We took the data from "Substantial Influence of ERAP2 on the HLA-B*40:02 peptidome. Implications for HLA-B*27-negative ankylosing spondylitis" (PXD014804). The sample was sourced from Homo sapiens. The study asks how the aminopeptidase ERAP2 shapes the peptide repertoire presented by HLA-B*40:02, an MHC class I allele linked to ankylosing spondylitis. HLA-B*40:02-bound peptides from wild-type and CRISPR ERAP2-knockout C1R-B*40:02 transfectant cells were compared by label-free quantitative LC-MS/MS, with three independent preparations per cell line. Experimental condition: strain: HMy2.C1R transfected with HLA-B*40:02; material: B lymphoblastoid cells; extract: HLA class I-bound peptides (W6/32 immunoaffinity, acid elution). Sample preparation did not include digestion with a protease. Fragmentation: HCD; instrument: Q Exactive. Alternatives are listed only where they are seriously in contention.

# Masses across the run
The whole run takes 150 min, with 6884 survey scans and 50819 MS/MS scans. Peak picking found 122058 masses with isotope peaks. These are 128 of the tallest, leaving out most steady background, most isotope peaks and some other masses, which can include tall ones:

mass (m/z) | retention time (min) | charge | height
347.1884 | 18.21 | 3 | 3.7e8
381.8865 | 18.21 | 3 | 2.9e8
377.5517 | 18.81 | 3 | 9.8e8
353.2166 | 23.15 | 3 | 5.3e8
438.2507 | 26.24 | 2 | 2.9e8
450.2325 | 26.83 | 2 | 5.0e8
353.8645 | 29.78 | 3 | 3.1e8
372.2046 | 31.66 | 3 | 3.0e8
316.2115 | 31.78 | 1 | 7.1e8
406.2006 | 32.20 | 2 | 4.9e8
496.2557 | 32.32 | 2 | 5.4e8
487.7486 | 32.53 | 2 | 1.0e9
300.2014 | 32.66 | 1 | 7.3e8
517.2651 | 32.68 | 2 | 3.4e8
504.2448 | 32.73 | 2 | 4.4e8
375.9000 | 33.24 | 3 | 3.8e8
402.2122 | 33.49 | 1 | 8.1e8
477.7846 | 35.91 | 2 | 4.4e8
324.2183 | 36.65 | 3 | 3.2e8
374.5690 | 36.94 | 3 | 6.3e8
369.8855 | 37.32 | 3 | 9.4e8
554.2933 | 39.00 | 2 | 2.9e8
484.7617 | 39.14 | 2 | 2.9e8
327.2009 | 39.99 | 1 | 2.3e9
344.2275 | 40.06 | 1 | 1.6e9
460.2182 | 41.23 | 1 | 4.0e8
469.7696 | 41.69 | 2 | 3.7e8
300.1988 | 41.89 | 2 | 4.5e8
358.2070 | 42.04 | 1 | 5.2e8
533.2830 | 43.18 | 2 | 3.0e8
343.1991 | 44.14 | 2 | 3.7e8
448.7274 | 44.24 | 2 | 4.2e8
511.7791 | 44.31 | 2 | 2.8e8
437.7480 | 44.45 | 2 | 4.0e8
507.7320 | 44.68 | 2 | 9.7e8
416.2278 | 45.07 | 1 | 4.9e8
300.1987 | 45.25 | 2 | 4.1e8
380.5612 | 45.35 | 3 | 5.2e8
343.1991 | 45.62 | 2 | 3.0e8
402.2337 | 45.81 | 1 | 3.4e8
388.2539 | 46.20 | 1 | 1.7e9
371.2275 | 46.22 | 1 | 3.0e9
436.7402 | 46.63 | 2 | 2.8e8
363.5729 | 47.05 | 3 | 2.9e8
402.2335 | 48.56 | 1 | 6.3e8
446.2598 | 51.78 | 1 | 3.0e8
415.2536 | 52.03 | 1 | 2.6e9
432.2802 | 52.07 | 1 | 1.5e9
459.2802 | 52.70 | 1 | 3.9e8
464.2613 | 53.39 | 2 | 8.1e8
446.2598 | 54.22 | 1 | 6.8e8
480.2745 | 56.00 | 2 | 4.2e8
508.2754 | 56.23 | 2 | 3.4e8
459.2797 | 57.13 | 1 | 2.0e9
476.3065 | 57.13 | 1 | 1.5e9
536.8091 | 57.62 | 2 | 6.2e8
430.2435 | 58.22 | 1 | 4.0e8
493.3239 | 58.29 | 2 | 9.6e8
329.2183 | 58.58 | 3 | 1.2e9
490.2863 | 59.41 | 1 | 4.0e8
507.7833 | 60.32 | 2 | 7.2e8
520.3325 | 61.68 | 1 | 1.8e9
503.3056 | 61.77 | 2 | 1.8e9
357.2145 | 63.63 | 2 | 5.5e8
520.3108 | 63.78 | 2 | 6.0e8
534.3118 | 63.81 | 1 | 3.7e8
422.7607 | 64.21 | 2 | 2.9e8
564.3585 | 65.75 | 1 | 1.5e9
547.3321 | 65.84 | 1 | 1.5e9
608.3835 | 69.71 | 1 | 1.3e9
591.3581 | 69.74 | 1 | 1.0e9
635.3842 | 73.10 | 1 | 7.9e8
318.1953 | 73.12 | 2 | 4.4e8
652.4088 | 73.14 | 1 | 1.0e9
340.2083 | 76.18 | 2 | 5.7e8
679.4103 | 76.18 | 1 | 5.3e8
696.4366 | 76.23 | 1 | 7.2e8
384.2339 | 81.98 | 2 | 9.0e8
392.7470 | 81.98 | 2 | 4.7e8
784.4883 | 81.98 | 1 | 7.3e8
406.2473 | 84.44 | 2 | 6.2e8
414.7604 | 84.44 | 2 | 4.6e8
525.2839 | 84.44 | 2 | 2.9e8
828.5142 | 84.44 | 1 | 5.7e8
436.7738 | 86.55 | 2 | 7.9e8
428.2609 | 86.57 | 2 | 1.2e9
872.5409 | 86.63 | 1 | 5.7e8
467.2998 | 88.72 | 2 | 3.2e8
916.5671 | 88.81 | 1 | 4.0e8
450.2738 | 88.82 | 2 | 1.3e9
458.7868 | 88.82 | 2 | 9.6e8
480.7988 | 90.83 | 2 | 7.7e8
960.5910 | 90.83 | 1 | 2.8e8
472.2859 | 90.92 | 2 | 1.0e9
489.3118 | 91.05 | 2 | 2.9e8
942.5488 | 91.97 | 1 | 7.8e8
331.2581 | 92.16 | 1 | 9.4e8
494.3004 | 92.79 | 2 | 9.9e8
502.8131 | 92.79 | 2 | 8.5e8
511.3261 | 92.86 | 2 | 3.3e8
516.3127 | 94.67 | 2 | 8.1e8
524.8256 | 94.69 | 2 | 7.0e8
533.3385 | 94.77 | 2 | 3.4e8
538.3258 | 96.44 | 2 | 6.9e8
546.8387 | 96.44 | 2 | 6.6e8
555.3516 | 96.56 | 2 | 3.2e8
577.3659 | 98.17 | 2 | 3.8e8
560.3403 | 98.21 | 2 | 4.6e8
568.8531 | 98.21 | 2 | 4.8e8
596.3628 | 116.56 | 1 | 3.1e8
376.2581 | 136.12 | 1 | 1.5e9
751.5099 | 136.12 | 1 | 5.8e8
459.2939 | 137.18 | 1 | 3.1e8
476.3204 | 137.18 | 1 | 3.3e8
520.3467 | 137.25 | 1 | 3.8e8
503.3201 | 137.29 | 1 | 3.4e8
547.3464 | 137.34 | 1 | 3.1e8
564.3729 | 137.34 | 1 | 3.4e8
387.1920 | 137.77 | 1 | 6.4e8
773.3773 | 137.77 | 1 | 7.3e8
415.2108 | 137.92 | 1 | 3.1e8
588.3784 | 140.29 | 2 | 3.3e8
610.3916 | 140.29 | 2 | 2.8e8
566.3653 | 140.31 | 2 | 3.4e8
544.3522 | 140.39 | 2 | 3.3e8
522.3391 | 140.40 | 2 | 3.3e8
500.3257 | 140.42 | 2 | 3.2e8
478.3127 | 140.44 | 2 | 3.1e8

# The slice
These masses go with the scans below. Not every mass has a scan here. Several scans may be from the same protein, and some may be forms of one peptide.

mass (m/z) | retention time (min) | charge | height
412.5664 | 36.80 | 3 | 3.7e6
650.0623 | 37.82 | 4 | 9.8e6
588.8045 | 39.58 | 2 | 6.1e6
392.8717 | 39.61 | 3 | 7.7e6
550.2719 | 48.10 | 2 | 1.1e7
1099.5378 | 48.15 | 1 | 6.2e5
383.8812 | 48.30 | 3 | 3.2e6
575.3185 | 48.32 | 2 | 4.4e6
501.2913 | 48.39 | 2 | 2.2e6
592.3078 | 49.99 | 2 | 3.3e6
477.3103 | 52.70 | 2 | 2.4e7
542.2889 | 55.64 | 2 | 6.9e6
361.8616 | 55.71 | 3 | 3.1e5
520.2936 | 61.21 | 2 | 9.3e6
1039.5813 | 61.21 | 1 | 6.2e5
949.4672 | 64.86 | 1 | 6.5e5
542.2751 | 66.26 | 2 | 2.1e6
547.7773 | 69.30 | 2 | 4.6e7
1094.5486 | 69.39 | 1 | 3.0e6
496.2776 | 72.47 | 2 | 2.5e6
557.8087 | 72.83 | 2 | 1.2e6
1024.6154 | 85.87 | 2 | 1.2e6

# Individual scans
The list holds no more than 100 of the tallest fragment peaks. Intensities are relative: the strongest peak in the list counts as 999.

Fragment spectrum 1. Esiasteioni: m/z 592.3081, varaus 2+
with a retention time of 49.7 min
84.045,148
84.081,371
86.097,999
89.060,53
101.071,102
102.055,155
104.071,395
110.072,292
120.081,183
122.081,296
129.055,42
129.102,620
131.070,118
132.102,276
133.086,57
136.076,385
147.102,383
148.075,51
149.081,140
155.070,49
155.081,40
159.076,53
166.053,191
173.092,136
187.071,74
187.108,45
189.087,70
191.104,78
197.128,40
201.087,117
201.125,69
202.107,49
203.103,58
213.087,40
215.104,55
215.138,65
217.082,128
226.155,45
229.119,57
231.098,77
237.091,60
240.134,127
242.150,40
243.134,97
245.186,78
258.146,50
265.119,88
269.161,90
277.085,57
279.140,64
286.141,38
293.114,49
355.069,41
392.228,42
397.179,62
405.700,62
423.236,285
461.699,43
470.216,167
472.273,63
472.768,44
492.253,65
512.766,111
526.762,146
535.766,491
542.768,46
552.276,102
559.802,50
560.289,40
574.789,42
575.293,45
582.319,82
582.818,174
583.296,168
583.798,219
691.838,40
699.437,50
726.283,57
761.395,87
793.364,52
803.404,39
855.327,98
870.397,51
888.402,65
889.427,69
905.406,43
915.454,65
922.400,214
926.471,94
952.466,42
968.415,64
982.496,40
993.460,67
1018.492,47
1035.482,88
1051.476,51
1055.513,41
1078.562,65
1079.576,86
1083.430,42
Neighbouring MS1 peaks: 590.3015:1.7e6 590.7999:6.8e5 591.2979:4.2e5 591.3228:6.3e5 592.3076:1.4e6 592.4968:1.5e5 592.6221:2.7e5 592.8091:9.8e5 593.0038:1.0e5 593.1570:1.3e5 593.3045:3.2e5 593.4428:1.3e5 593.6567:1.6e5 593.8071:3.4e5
Interpretation: KEFEQVPGHL, 99%
Source protein: Protein associated with UVRAG as autophagy enhancer (RUBCNL, Q9H714)
Labelled peaks:
- immonium E-H2O, 84.045
- immonium K-NH3, 84.081
- immonium L/I, 86.097
- immonium Q, 101.071
- immonium E, 102.055
- immonium H, 110.072
- immonium F, 120.081
- y(1)+, 132.102
- b(2)-H2O+, 240.134
- b(2)+, 258.146
- y(2)+, 269.161
- y(4)+, 423.236
- b(9)++, 526.762
- precursor-H2O++, 583.296
- precursor-NH3++, 583.798
- b(6)+, 761.395
- b(8)+, 915.454
- y(8)+, 926.471
- b(9)-NH3+, 1035.482
- y(9)+, 1055.513

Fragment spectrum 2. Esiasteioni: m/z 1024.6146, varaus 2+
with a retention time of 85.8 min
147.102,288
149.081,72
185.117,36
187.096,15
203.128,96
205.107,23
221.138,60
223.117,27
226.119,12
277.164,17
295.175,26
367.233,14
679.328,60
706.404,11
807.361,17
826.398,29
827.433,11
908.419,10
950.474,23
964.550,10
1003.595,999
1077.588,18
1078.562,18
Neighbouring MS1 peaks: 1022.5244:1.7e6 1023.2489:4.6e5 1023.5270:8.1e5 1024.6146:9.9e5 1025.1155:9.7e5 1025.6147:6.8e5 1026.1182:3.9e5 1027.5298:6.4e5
Interpretation: unknown

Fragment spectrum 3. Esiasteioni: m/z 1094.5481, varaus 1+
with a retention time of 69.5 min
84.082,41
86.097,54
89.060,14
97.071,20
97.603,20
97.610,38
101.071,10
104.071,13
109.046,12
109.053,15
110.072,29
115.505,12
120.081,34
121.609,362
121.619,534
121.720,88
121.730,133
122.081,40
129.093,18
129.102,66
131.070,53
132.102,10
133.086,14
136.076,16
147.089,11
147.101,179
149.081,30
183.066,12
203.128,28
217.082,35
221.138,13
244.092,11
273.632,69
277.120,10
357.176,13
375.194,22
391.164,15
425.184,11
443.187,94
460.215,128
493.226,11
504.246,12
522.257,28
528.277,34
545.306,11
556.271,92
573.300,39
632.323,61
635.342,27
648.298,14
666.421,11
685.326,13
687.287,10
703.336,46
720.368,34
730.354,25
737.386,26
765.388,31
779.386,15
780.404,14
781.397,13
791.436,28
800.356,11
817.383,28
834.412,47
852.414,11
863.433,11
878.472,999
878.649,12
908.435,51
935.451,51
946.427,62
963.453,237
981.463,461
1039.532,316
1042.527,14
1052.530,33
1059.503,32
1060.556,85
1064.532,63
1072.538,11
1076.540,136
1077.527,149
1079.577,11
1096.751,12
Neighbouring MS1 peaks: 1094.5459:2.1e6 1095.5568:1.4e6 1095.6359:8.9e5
Interpretation: SESRIFNEL, 99%
Source protein: Centromere protein K (CENPK, Q9BS16)
Labelled peaks:
- immonium L/I, 86.097
- immonium F, 120.081
- y(1)+, 132.102
- b(2)+, 217.082
- int NE, 244.092
- y(3)-H2O+, 357.176
- int FNE, 391.164
- b(4)-NH3+, 443.187
- b(4)+, 460.215
- y(4)-H2O+, 504.246
- y(4)+, 522.257
- a(5)+, 545.306
- b(5)-NH3+, 556.271
- b(5)+, 573.300
- y(5)+, 635.342
- b(6)-NH3+, 703.336
- b(6)+, 720.368
- y(6)+, 791.436
- b(7)-NH3+, 817.383
- b(7)+, 834.412
- y(7)+, 878.472
- b(8)-NH3+, 946.427
- b(8)+, 963.453
- precursor-H2O+, 1076.540
- precursor-NH3+, 1077.527

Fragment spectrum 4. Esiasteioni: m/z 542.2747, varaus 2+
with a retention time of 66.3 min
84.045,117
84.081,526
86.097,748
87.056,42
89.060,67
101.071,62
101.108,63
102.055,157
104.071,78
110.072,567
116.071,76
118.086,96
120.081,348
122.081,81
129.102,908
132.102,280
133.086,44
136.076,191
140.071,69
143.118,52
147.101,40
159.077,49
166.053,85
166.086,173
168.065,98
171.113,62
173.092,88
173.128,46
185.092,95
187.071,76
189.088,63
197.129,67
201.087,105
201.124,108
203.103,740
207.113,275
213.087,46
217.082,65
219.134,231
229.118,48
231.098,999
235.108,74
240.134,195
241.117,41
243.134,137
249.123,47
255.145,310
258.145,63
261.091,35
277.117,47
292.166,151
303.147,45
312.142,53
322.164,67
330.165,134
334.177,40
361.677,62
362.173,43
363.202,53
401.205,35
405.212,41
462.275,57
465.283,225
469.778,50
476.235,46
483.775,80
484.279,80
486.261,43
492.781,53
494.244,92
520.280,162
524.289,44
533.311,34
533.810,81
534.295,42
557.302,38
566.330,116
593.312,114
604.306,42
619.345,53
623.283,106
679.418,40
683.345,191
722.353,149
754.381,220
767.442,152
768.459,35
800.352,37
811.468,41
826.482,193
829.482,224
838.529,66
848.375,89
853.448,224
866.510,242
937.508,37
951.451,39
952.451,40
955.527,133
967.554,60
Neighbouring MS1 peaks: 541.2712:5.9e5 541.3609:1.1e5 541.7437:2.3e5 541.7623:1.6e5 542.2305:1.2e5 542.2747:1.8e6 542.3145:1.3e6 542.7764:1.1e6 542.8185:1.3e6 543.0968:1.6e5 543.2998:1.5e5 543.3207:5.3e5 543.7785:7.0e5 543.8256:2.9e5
Interpretation: TEVAYKMEL, 99%
Source protein: Dihydroxyacetone phosphate acyltransferase (GNPAT, O15228)
Labelled peaks:
- immonium E-H2O, 84.045
- immonium K-NH3, 84.081
- immonium L/I, 86.097
- immonium K, 101.108
- immonium E, 102.055
- y(1)+, 132.102
- immonium Y, 136.076
- a(2)+, 203.103
- b(2)-H2O+, 213.087
- b(2)+, 231.098
- y(2)-H2O+, 243.134
- b(3)+, 330.165
- int VAY, 334.177
- int AYK, 363.202
- b(4)+, 401.205
- int AYKM, 494.244
- y(4)+, 520.280
- y(5)+, 683.345
- y(6)+, 754.381
- y(7)+, 853.448
- b(8)+, 952.451
Likely also present: KEFLTPLHV (2+, m/z 542.31): y(1)+ 118.086, y(2)+ 255.145, b(2)+ 258.145, b(3)+ 405.212, y(4)+ 465.283, y(5)+ 566.330, b(5)+ 619.345, y(6)+ 679.418, y(7)+ 826.482, b(7)+ 829.482, y(8)+ 955.527

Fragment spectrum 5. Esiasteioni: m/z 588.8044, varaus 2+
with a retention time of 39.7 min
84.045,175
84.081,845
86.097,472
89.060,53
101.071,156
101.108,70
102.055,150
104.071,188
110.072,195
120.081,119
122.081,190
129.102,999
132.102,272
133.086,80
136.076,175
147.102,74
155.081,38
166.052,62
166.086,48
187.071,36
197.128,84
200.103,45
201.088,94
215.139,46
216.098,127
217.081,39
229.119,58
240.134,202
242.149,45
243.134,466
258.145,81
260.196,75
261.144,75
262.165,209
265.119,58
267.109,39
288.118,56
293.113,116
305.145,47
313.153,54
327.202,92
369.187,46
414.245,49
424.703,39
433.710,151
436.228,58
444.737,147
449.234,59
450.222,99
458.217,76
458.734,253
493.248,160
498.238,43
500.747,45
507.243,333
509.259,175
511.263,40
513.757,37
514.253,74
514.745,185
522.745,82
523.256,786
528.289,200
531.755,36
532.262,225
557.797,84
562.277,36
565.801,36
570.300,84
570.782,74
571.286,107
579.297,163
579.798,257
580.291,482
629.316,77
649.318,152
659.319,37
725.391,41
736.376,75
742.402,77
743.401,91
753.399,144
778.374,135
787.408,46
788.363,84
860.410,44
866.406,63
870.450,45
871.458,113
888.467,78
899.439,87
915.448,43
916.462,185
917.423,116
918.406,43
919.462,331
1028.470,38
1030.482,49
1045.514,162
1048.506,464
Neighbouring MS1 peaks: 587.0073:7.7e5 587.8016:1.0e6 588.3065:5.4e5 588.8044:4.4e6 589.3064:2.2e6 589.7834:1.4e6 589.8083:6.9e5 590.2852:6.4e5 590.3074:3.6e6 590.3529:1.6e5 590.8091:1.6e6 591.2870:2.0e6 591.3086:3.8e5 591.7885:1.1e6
Interpretation: KENRPGAYEL, 99%
Source protein: Protein unc-13 homolog C (UNC13C, Q8NB66)
Labelled peaks:
- immonium E-H2O, 84.045
- immonium K-NH3, 84.081
- immonium L/I, 86.097
- a(1)+, 101.108
- immonium E, 102.055
- y(1)+, 132.102
- immonium Y, 136.076
- int PG, 155.081
- b(2)-H2O+, 240.134
- y(2)-H2O+, 243.134
- b(2)+, 258.145
- y(2)+, 261.144
- int YE-CO, 265.119
- int YE, 293.113
- b(8)-NH3++, 450.222
- b(8)++, 458.734
- b(4)-NH3+, 511.263
- b(9)-H2O++, 514.253
- b(9)-NH3++, 514.745
- b(9)++, 523.256
- b(4)+, 528.289
- precursor-H2O++, 579.798
- precursor-NH3++, 580.291
- y(6)+, 649.318
- b(7)-NH3+, 736.376
- b(7)+, 753.399
- y(7)-H2O+, 787.408
- a(8)+, 888.467
- b(8)-NH3+, 899.439
- b(8)+, 916.462
- y(8)+, 919.462
- b(9)-NH3+, 1028.470
- b(9)+, 1045.514
- y(9)+, 1048.506

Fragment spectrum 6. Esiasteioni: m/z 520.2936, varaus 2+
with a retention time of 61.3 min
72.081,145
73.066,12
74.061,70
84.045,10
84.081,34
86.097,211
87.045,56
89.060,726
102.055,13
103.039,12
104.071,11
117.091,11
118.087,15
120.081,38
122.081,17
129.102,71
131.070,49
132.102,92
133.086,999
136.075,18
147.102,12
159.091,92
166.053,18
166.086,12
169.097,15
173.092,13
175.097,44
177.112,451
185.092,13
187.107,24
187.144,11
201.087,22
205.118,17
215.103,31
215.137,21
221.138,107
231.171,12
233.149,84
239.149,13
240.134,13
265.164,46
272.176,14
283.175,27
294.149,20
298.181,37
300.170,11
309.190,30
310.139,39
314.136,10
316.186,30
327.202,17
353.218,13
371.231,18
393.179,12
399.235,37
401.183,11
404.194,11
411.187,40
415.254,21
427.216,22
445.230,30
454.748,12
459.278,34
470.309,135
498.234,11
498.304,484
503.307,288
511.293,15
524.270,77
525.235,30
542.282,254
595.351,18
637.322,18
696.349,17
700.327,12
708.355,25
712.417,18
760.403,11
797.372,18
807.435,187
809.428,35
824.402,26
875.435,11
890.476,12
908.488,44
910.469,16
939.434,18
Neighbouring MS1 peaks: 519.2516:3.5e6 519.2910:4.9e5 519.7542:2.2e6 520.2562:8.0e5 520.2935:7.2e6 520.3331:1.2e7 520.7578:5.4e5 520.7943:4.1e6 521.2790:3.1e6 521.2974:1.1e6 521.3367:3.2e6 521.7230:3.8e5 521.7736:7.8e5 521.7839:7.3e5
Interpretation: RELVPPDTL, 95%
Source protein: Rho guanine nucleotide exchange factor 1 (ARHGEF1, Q92888)
Labelled peaks:
- immonium V, 72.081
- immonium T, 74.061
- immonium E-H2O, 84.045
- immonium L/I, 86.097
- immonium E, 102.055
- y(1)+, 132.102
- y(2)-H2O+, 215.137
- y(2)+, 233.149
- b(5)++, 298.181
- int PPD, 310.139
- int PDT, 314.136
- b(3)+, 399.235
- int PPDT, 411.187
- y(4)-H2O+, 427.216
- y(4)+, 445.230
- b(8)++, 454.748
- a(4)+, 470.309
- b(4)+, 498.304
- precursor-H2O++, 511.293
- y(5)-H2O+, 524.270
- y(5)+, 542.282
- b(5)+, 595.351
- b(7)+, 807.435
- b(8)-H2O+, 890.476
- b(8)+, 908.488

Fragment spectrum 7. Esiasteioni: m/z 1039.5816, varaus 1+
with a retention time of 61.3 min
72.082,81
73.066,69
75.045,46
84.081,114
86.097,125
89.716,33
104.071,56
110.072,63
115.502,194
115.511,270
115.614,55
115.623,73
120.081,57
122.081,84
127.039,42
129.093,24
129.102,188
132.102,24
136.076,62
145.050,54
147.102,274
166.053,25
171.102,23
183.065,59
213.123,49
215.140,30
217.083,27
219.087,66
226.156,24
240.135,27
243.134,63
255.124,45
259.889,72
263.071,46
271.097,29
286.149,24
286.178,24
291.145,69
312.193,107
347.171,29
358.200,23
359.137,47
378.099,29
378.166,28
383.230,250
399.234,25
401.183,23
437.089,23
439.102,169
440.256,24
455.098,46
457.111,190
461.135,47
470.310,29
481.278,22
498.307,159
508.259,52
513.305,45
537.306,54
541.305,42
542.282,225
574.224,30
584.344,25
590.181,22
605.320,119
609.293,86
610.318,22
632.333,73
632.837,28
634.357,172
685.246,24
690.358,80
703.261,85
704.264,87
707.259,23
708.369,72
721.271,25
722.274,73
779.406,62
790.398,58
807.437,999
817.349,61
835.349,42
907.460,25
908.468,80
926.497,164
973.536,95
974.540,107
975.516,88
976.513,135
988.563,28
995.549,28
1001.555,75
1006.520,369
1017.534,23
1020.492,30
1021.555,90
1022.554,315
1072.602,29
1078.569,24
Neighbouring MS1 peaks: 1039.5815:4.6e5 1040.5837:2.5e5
The same neutral mass as scan 6, in a different charge state and at about the same time. Shared peaks include that scan's b(3)+, b(4)+, b(7)+, b(8)+, y(1)+ and y(5)+.
Interpretation: RELVPPDTL, 95%
Source protein: Rho guanine nucleotide exchange factor 1 (ARHGEF1, Q92888)
Labelled peaks:
- immonium V, 72.082
- immonium L/I, 86.097
- y(1)+, 132.102
- y(2)-H2O+, 215.140
- b(2)+, 286.149
- b(3)+, 399.234
- a(4)+, 470.310
- b(4)-NH3+, 481.278
- b(4)+, 498.307
- y(5)+, 542.282
- b(7)-NH3+, 790.398
- b(7)+, 807.437
- b(8)+, 908.468
- precursor-H2O+, 1021.555
- precursor-NH3+, 1022.554

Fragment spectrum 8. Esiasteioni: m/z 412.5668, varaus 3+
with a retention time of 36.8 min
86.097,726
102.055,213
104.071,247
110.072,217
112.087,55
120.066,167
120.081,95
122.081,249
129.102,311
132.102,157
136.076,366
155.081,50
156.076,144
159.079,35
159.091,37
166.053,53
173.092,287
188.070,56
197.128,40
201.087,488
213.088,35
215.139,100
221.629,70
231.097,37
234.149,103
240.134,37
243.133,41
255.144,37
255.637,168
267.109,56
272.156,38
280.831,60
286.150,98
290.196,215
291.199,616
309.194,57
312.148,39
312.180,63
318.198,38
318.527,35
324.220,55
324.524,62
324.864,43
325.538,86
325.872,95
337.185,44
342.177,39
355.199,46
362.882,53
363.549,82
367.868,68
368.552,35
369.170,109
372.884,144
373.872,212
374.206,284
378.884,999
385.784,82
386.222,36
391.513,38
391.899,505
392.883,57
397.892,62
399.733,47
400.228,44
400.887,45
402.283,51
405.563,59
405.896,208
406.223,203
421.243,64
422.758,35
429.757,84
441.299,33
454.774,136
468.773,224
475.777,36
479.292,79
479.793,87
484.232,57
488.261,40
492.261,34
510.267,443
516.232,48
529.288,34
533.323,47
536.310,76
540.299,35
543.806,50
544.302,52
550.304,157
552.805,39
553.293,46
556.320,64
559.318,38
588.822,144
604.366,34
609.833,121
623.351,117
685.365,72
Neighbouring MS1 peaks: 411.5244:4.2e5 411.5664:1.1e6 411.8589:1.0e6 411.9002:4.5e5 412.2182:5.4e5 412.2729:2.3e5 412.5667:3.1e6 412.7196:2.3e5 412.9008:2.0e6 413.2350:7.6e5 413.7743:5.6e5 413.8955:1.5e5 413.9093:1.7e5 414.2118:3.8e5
Interpretation: REREIRIYT, 80%
Source protein: DNA-directed RNA polymerase II subunit RPB2 (POLR2B, P30876), if the peptide is right
Labelled peaks:
- immonium L/I, 86.097
- y(1)-H2O+, 102.055
- immonium R-NH3, 112.087
- y(1)+, 120.066
- immonium Y, 136.076
- b(3)++, 221.629
- b(2)+, 286.150
- b(7)-NH3++, 468.773
- y(7)++, 475.777
- y(8)++, 540.299
- b(8)-NH3++, 550.304
- b(4)-H2O+, 553.293

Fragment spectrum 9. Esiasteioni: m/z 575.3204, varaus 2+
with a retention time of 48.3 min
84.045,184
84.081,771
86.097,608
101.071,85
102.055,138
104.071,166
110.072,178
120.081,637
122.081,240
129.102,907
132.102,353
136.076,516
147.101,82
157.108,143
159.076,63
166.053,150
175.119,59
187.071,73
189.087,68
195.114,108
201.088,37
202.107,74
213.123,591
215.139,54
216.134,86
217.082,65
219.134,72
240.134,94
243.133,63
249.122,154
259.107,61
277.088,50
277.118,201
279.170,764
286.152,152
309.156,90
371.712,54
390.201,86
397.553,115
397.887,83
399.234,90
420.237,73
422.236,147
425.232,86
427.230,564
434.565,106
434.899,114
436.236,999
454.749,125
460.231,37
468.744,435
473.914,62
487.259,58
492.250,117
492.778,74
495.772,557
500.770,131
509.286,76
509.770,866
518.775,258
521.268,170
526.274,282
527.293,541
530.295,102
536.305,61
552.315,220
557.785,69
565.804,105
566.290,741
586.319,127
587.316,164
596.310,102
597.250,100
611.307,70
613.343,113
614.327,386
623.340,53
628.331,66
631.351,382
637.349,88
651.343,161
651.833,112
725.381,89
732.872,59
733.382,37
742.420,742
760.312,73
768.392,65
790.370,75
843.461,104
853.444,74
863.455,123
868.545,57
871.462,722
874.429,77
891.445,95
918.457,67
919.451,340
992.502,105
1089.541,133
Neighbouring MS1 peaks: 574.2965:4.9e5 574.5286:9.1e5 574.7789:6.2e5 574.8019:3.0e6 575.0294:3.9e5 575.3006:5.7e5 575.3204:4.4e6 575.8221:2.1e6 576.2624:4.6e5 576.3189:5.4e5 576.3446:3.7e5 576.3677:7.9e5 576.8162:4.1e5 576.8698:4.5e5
Interpretation: RELQSKEFL, 90%
Source protein: Equilibrative nucleobase transporter 1 (SLC43A3, Q8NBI5)
Labelled peaks:
- immonium E-H2O, 84.045
- immonium K-NH3, 84.081
- immonium L/I, 86.097
- immonium Q, 101.071
- immonium E, 102.055
- immonium F, 120.081
- y(1)+, 132.102
- y(2)+, 279.170
- b(2)+, 286.152
- b(6)++, 371.712
- y(3)-H2O+, 390.201
- b(3)+, 399.234
- b(7)-H2O++, 427.230
- b(7)++, 436.236
- b(8)-H2O++, 500.770
- b(4)-H2O+, 509.286
- b(8)++, 509.770
- b(4)+, 527.293
- y(4)+, 536.305
- b(5)-H2O+, 596.310
- b(5)+, 614.327
- y(5)+, 623.340
- y(6)-H2O+, 733.382
- b(6)+, 742.420
- b(7)-H2O+, 853.444
- b(7)+, 871.462

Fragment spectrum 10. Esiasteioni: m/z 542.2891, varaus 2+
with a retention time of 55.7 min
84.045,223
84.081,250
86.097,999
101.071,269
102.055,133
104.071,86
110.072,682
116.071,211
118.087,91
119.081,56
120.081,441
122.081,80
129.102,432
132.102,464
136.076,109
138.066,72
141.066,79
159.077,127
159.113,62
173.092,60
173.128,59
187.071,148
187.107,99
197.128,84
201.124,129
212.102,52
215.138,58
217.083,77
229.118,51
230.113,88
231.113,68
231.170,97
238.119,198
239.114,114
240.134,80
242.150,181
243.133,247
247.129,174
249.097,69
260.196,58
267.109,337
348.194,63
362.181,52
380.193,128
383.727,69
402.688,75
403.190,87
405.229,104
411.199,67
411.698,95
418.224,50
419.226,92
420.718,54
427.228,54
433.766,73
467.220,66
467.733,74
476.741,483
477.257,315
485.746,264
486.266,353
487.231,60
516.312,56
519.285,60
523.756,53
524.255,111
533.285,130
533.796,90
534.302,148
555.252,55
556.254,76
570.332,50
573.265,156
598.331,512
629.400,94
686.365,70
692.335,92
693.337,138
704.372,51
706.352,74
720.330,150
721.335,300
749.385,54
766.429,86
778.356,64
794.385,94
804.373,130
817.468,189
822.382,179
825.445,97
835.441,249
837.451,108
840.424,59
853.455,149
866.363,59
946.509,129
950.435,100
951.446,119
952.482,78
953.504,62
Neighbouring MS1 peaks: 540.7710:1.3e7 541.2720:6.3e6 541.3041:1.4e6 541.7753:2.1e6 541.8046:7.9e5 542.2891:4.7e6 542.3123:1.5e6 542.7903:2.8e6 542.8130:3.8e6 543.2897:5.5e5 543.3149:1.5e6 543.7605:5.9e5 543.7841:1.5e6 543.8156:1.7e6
Interpretation: HEIKSLEDL, 98%
Source protein: Signal transducer and activator of transcription 1-alpha/beta (STAT1, P42224)
Labelled peaks:
- immonium E-H2O, 84.045
- immonium K-NH3, 84.081
- immonium L/I, 86.097
- immonium E, 102.055
- immonium H, 110.072
- y(1)+, 132.102
- y(2)-H2O+, 229.118
- a(2)+, 239.114
- y(2)+, 247.129
- b(2)-H2O+, 249.097
- b(2)+, 267.109
- b(3)-H2O+, 362.181
- b(3)+, 380.193
- b(7)++, 419.226
- b(8)-H2O++, 467.733
- b(8)++, 476.741
- precursor-H2O++, 533.285
- y(6)-H2O+, 686.365
- y(7)+, 817.468
- b(7)+, 837.451
- y(8)+, 946.509
- b(8)+, 952.482

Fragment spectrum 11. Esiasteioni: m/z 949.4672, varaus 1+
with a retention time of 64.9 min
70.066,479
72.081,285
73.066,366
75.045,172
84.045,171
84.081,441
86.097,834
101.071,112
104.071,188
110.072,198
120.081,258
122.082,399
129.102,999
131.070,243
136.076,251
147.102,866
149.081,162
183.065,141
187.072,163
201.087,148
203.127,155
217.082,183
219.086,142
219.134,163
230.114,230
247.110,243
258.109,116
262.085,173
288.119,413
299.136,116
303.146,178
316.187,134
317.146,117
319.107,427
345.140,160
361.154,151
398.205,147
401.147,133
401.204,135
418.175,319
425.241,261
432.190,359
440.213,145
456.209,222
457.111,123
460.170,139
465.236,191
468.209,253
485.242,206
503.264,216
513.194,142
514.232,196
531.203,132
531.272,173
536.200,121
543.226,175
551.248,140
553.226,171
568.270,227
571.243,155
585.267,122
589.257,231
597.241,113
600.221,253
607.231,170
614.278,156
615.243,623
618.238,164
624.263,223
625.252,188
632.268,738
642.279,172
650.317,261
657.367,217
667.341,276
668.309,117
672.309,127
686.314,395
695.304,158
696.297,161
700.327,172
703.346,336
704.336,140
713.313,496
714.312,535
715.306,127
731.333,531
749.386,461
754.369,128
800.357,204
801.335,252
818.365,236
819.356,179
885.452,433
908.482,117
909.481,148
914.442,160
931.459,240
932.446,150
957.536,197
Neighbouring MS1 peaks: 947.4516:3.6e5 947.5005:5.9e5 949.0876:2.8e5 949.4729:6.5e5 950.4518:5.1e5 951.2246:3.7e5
Interpretation: AELGNM(ox)VSL, 99%
Source protein: CCR4-NOT transcription complex subunit 6-like (CNOT6L, Q96LI5) (or a close relative)
Labelled peaks:
- immonium V, 72.081
- immonium E-H2O, 84.045
- immonium L/I, 86.097
- b(2)+, 201.087
- y(2)+, 219.134
- int GNM(ox), 319.107
- int NM(ox)V, 361.154
- int GNM(ox)V, 418.175
- int LGNM(ox), 432.190
- y(4)+, 465.236
- b(5)-NH3+, 468.209
- b(5)+, 485.242
- b(6)-CH4SO+, 568.270
- b(6)-NH3+, 615.243
- b(6)+, 632.268
- b(7)-CH4SO+, 667.341
- a(7)+, 703.346
- b(7)-NH3+, 714.312
- b(7)+, 731.333
- y(7)+, 749.386
- b(8)-CH4SO+, 754.369
- b(8)-H2O+, 800.357
- b(8)-NH3+, 801.335
- b(8)+, 818.365
- precursor-H2O+, 931.459
- precursor-NH3+, 932.446

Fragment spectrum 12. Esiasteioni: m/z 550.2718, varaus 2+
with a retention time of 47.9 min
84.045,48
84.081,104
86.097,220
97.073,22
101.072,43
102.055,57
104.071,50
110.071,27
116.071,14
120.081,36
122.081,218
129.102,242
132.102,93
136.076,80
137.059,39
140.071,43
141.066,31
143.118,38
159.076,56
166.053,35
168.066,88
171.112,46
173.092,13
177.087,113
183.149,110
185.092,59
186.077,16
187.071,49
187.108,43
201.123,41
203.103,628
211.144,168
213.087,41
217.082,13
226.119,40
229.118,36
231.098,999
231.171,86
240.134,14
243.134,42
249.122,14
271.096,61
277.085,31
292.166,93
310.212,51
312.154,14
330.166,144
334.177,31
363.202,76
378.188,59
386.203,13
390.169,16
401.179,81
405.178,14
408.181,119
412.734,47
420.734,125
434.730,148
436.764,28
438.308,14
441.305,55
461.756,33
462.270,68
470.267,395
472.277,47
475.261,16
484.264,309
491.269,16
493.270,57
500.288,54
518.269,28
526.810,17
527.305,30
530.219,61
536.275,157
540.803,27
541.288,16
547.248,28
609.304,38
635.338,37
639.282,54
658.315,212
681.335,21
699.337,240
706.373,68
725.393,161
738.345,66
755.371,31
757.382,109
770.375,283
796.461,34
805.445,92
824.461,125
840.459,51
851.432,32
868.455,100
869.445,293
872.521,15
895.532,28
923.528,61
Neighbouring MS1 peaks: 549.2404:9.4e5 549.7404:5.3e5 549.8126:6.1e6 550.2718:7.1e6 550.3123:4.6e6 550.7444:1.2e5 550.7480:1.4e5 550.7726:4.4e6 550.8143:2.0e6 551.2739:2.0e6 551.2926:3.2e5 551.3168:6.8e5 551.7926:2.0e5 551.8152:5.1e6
Against scan 4, this peptide measures about 15.99 Da heavier. Shared peaks include that scan's b(2)+, b(3)+ and y(1)+. Moved by the same mass: that scan's y(4)+ to 536.275, y(5)+ to 699.337, y(6)+ to 770.375, y(7)+ to 869.445.
Interpretation: TEVAYKM(ox)EL, 99%
Source protein: Dihydroxyacetone phosphate acyltransferase (GNPAT, O15228)
Labelled peaks:
- immonium E-H2O, 84.045
- immonium K-NH3, 84.081
- immonium L/I, 86.097
- immonium E, 102.055
- y(1)+, 132.102
- immonium Y, 136.076
- a(2)+, 203.103
- b(2)-H2O+, 213.087
- b(2)+, 231.098
- y(2)-H2O+, 243.134
- b(3)-H2O+, 312.154
- b(3)+, 330.166
- int VAY, 334.177
- int AYK, 363.202
- y(3)-H2O+, 390.169
- int KM(ox)E, 405.178
- y(3)+, 408.181
- int VAYK, 462.270
- y(4)-CH4SO+, 472.277
- y(4)-H2O+, 518.269
- y(4)+, 536.275
- y(5)-CH4SO+, 635.338
- y(5)+, 699.337
- y(6)-CH4SO+, 706.373
- y(6)+, 770.375
- y(7)-CH4SO+, 805.445
- y(7)-H2O+, 851.432
- y(7)+, 869.445
Likely also present: REDEKPLVL (2+, m/z 549.81): y(2)+ 231.171, b(3)+ 401.179, y(4)+ 441.305, b(4)+ 530.219, b(5)+ 658.315, b(6)+ 755.371, b(7)+ 868.455

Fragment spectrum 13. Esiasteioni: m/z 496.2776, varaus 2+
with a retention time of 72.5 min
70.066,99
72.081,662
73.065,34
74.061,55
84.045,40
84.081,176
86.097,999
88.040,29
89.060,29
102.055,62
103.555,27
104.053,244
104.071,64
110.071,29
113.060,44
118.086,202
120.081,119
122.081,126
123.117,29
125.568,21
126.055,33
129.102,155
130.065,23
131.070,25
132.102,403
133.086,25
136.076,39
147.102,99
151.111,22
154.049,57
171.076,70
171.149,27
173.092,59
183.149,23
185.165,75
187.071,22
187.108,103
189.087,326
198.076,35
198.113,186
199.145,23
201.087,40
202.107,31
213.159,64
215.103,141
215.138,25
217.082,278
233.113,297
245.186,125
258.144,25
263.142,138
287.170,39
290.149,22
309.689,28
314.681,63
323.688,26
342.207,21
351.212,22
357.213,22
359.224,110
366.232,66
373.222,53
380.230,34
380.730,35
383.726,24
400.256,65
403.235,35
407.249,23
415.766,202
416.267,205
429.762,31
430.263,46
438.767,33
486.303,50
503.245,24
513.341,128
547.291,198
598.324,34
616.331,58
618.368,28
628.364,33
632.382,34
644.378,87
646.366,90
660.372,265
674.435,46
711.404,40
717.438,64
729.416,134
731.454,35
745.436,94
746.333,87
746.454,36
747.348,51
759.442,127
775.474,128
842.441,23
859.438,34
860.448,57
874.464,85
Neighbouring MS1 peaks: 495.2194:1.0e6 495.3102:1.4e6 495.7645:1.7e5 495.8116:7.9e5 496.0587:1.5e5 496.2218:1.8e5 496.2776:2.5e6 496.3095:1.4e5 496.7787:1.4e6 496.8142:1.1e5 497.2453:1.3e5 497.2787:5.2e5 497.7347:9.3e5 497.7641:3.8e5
Interpretation: SETGKLIML, 90%
Source protein: Zinc finger protein 280C (ZNF280C, Q8ND82)
Labelled peaks:
- immonium T, 74.061
- immonium E-H2O, 84.045
- immonium K-NH3, 84.081
- immonium L/I, 86.097
- immonium E, 102.055
- immonium M, 104.053
- y(1)+, 132.102
- a(2)+, 189.087
- b(2)+, 217.082
- y(2)+, 263.142
- int TGK, 287.170
- int TGKL, 400.256
- b(5)+, 503.245
- b(6)-H2O+, 598.324
- b(6)+, 616.331
- y(6)+, 674.435
- b(7)-H2O+, 711.404
- b(7)+, 729.416
- y(7)+, 775.474
- b(8)-H2O+, 842.441
- b(8)+, 860.448
Likely also present: KEFAAIVDV (2+, m/z 496.28): y(1)+ 118.086, y(2)+ 233.113, b(2)+ 258.144, b(5)+ 547.291, b(6)+ 660.372, b(7)+ 759.442, b(8)+ 874.464

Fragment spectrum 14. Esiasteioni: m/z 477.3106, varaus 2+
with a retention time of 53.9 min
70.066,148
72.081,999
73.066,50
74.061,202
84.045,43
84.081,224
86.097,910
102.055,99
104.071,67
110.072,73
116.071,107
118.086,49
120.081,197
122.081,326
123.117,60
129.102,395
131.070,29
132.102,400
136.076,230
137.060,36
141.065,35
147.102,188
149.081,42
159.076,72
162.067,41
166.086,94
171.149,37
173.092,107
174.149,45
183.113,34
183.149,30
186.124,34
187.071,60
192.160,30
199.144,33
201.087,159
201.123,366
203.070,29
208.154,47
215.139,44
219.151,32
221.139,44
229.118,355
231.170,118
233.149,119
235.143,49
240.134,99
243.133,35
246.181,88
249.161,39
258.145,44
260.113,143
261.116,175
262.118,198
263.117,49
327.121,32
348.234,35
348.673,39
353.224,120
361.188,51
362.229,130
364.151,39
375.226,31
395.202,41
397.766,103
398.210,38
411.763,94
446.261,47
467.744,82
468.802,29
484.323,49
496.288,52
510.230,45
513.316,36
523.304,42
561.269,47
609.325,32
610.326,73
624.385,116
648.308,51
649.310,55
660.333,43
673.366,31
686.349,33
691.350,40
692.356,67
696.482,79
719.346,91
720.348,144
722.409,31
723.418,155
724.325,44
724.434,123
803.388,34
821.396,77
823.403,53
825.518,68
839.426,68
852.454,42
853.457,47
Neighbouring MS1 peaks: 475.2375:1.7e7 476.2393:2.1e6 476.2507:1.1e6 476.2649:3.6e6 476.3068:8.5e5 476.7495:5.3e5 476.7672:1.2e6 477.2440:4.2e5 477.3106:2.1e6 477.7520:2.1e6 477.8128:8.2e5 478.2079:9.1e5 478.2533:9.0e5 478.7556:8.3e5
Interpretation: KELVPRVL, 90%
Source protein: Exocyst complex component 2 (EXOC2, Q96KP1)
Labelled peaks:
- immonium P, 70.066
- immonium V, 72.081
- immonium E-H2O, 84.045
- immonium K-NH3, 84.081
- immonium L/I, 86.097
- immonium E, 102.055
- y(1)+, 132.102
- y(2)+, 231.170
- b(2)-H2O+, 240.134
- b(2)+, 258.145
- b(6)++, 362.229
- b(7)++, 411.763
- precursor-NH3++, 468.802
- y(4)+, 484.323
- y(6)+, 696.482
- y(7)+, 825.518

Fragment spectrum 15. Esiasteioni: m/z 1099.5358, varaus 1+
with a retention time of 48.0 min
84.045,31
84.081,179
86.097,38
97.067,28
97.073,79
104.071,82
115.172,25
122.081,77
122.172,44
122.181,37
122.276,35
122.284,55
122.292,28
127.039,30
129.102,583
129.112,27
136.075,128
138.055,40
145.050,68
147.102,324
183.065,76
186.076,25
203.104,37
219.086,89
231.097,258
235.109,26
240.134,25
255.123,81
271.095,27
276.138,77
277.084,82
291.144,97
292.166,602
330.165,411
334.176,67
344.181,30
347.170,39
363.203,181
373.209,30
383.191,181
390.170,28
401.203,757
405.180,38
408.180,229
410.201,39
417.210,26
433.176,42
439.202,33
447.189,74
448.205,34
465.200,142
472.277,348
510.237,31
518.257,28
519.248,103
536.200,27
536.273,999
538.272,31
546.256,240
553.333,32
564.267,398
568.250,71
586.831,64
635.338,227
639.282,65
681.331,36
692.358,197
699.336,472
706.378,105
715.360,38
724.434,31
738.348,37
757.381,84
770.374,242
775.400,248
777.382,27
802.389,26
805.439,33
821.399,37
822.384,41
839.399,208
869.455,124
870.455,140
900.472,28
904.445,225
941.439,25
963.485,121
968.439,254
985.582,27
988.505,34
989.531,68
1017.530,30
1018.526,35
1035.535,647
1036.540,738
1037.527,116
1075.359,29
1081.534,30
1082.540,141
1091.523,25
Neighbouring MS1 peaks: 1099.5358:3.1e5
The same neutral mass as scan 12, at another charge and at about the same time. Recurring here: that scan's b(2)+, b(3)+, y(3)+, y(4)+, y(5)+, y(6)+ and y(7)+.
Interpretation: TEVAYKM(ox)EL, 99%
Source protein: Dihydroxyacetone phosphate acyltransferase (GNPAT, O15228)
Labelled peaks:
- immonium E-H2O, 84.045
- immonium K-NH3, 84.081
- immonium L/I, 86.097
- immonium Y, 136.075
- a(2)+, 203.104
- b(2)+, 231.097
- int AY, 235.109
- int KM(ox), 276.138
- int M(ox)E, 277.084
- int YK, 292.166
- b(3)+, 330.165
- int VAY, 334.176
- y(3)-CH4SO+, 344.181
- int AYK, 363.203
- a(4)+, 373.209
- b(4)-H2O+, 383.191
- y(3)-H2O+, 390.170
- b(4)+, 401.203
- int KM(ox)E, 405.180
- y(3)+, 408.180
- int YKM(ox), 439.202
- y(4)-CH4SO+, 472.277
- int AYKM(ox), 510.237
- y(4)-H2O+, 518.257
- y(4)-NH3+, 519.248
- y(4)+, 536.273
- b(5)-H2O+, 546.256
- b(5)+, 564.267
- y(5)-CH4SO+, 635.338
- y(5)-H2O+, 681.331
- b(6)+, 692.358
- y(5)+, 699.336
- y(6)-CH4SO+, 706.378
- y(6)+, 770.374
- b(7)-CH4SO+, 775.400
- b(7)+, 839.399
- y(7)+, 869.455
- b(8)-CH4SO+, 904.445
- b(8)+, 968.439
- precursor-CH4SO+, 1035.535
- precursor-CH4SO+ isotope, 1036.540
- precursor-H2O+, 1081.534

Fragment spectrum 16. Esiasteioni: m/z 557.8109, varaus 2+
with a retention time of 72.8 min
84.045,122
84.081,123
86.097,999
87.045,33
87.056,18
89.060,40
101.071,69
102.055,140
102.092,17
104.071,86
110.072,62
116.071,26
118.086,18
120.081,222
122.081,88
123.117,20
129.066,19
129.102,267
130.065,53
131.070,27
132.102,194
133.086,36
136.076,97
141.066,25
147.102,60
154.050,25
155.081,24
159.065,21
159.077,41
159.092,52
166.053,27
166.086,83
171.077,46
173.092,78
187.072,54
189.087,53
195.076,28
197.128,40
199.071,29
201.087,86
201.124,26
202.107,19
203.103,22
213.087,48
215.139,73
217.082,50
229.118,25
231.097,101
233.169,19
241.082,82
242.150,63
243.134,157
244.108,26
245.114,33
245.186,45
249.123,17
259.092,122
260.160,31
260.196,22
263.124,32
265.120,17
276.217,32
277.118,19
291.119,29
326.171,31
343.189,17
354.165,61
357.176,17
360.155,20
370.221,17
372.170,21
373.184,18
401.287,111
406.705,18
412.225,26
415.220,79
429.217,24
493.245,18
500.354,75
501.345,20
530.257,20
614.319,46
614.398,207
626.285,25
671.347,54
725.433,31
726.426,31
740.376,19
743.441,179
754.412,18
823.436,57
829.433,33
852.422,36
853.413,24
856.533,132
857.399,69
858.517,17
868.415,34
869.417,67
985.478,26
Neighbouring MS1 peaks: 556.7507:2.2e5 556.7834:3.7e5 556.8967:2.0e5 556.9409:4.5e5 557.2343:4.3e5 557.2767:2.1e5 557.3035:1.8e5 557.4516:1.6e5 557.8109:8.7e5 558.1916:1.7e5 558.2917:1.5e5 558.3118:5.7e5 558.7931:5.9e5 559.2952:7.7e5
Interpretation: EELENVRIL, 99%
Source protein: F-box only protein 22 (FBXO22, Q8NEZ5)
Labelled peaks:
- immonium E-H2O, 84.045
- immonium L/I, 86.097
- immonium N, 87.056
- a(1)+, 102.055
- y(1)+, 132.102
- int EL-CO, 215.139
- a(2)+, 231.097
- b(2)-H2O+, 241.082
- int EL, 243.134
- y(2)+, 245.186
- b(2)+, 259.092
- b(3)-H2O+, 354.165
- int LEN, 357.176
- int NVR, 370.221
- y(3)+, 401.287
- y(4)+, 500.354
- y(5)+, 614.398
- y(6)-H2O+, 725.433
- y(6)+, 743.441
- b(7)-H2O+, 852.422
- b(7)-NH3+, 853.413

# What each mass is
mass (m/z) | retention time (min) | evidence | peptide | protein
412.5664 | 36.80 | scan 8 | REREIRIYT (uncertain) | POLR2B, if the peptide is right
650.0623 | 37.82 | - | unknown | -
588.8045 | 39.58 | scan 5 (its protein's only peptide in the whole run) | KENRPGAYEL | UNC13C (rests on one peptide)
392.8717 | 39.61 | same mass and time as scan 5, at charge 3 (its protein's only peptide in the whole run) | KENRPGAYEL | UNC13C (rests on one peptide)
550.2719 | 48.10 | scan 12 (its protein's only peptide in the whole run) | TEVAYKM(ox)EL | GNPAT (rests on one peptide)
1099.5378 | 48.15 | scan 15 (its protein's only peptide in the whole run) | TEVAYKM(ox)EL | GNPAT (rests on one peptide)
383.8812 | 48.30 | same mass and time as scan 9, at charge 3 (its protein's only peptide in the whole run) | RELQSKEFL | SLC43A3 (rests on one peptide)
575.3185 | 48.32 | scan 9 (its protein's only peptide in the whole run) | RELQSKEFL | SLC43A3 (rests on one peptide)
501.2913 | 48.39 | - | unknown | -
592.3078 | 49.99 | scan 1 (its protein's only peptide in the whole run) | KEFEQVPGHL | RUBCNL (rests on one peptide)
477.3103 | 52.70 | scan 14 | KELVPRVL | EXOC2
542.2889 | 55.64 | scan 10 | HEIKSLEDL | STAT1
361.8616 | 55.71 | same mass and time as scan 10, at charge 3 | HEIKSLEDL | STAT1
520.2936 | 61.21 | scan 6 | RELVPPDTL | ARHGEF1
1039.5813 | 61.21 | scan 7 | RELVPPDTL | ARHGEF1
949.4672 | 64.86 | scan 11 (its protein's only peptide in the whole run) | AELGNM(ox)VSL | CNOT6L (or a close relative) (rests on one peptide)
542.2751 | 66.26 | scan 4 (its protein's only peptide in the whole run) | TEVAYKMEL | GNPAT (rests on one peptide)
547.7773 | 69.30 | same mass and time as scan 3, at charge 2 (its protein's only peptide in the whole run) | SESRIFNEL | CENPK (rests on one peptide)
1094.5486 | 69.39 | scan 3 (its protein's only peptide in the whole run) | SESRIFNEL | CENPK (rests on one peptide)
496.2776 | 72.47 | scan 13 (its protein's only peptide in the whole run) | SETGKLIML | ZNF280C (rests on one peptide)
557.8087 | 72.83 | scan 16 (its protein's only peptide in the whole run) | EELENVRIL | FBXO22 (rests on one peptide)
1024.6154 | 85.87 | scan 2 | unknown | -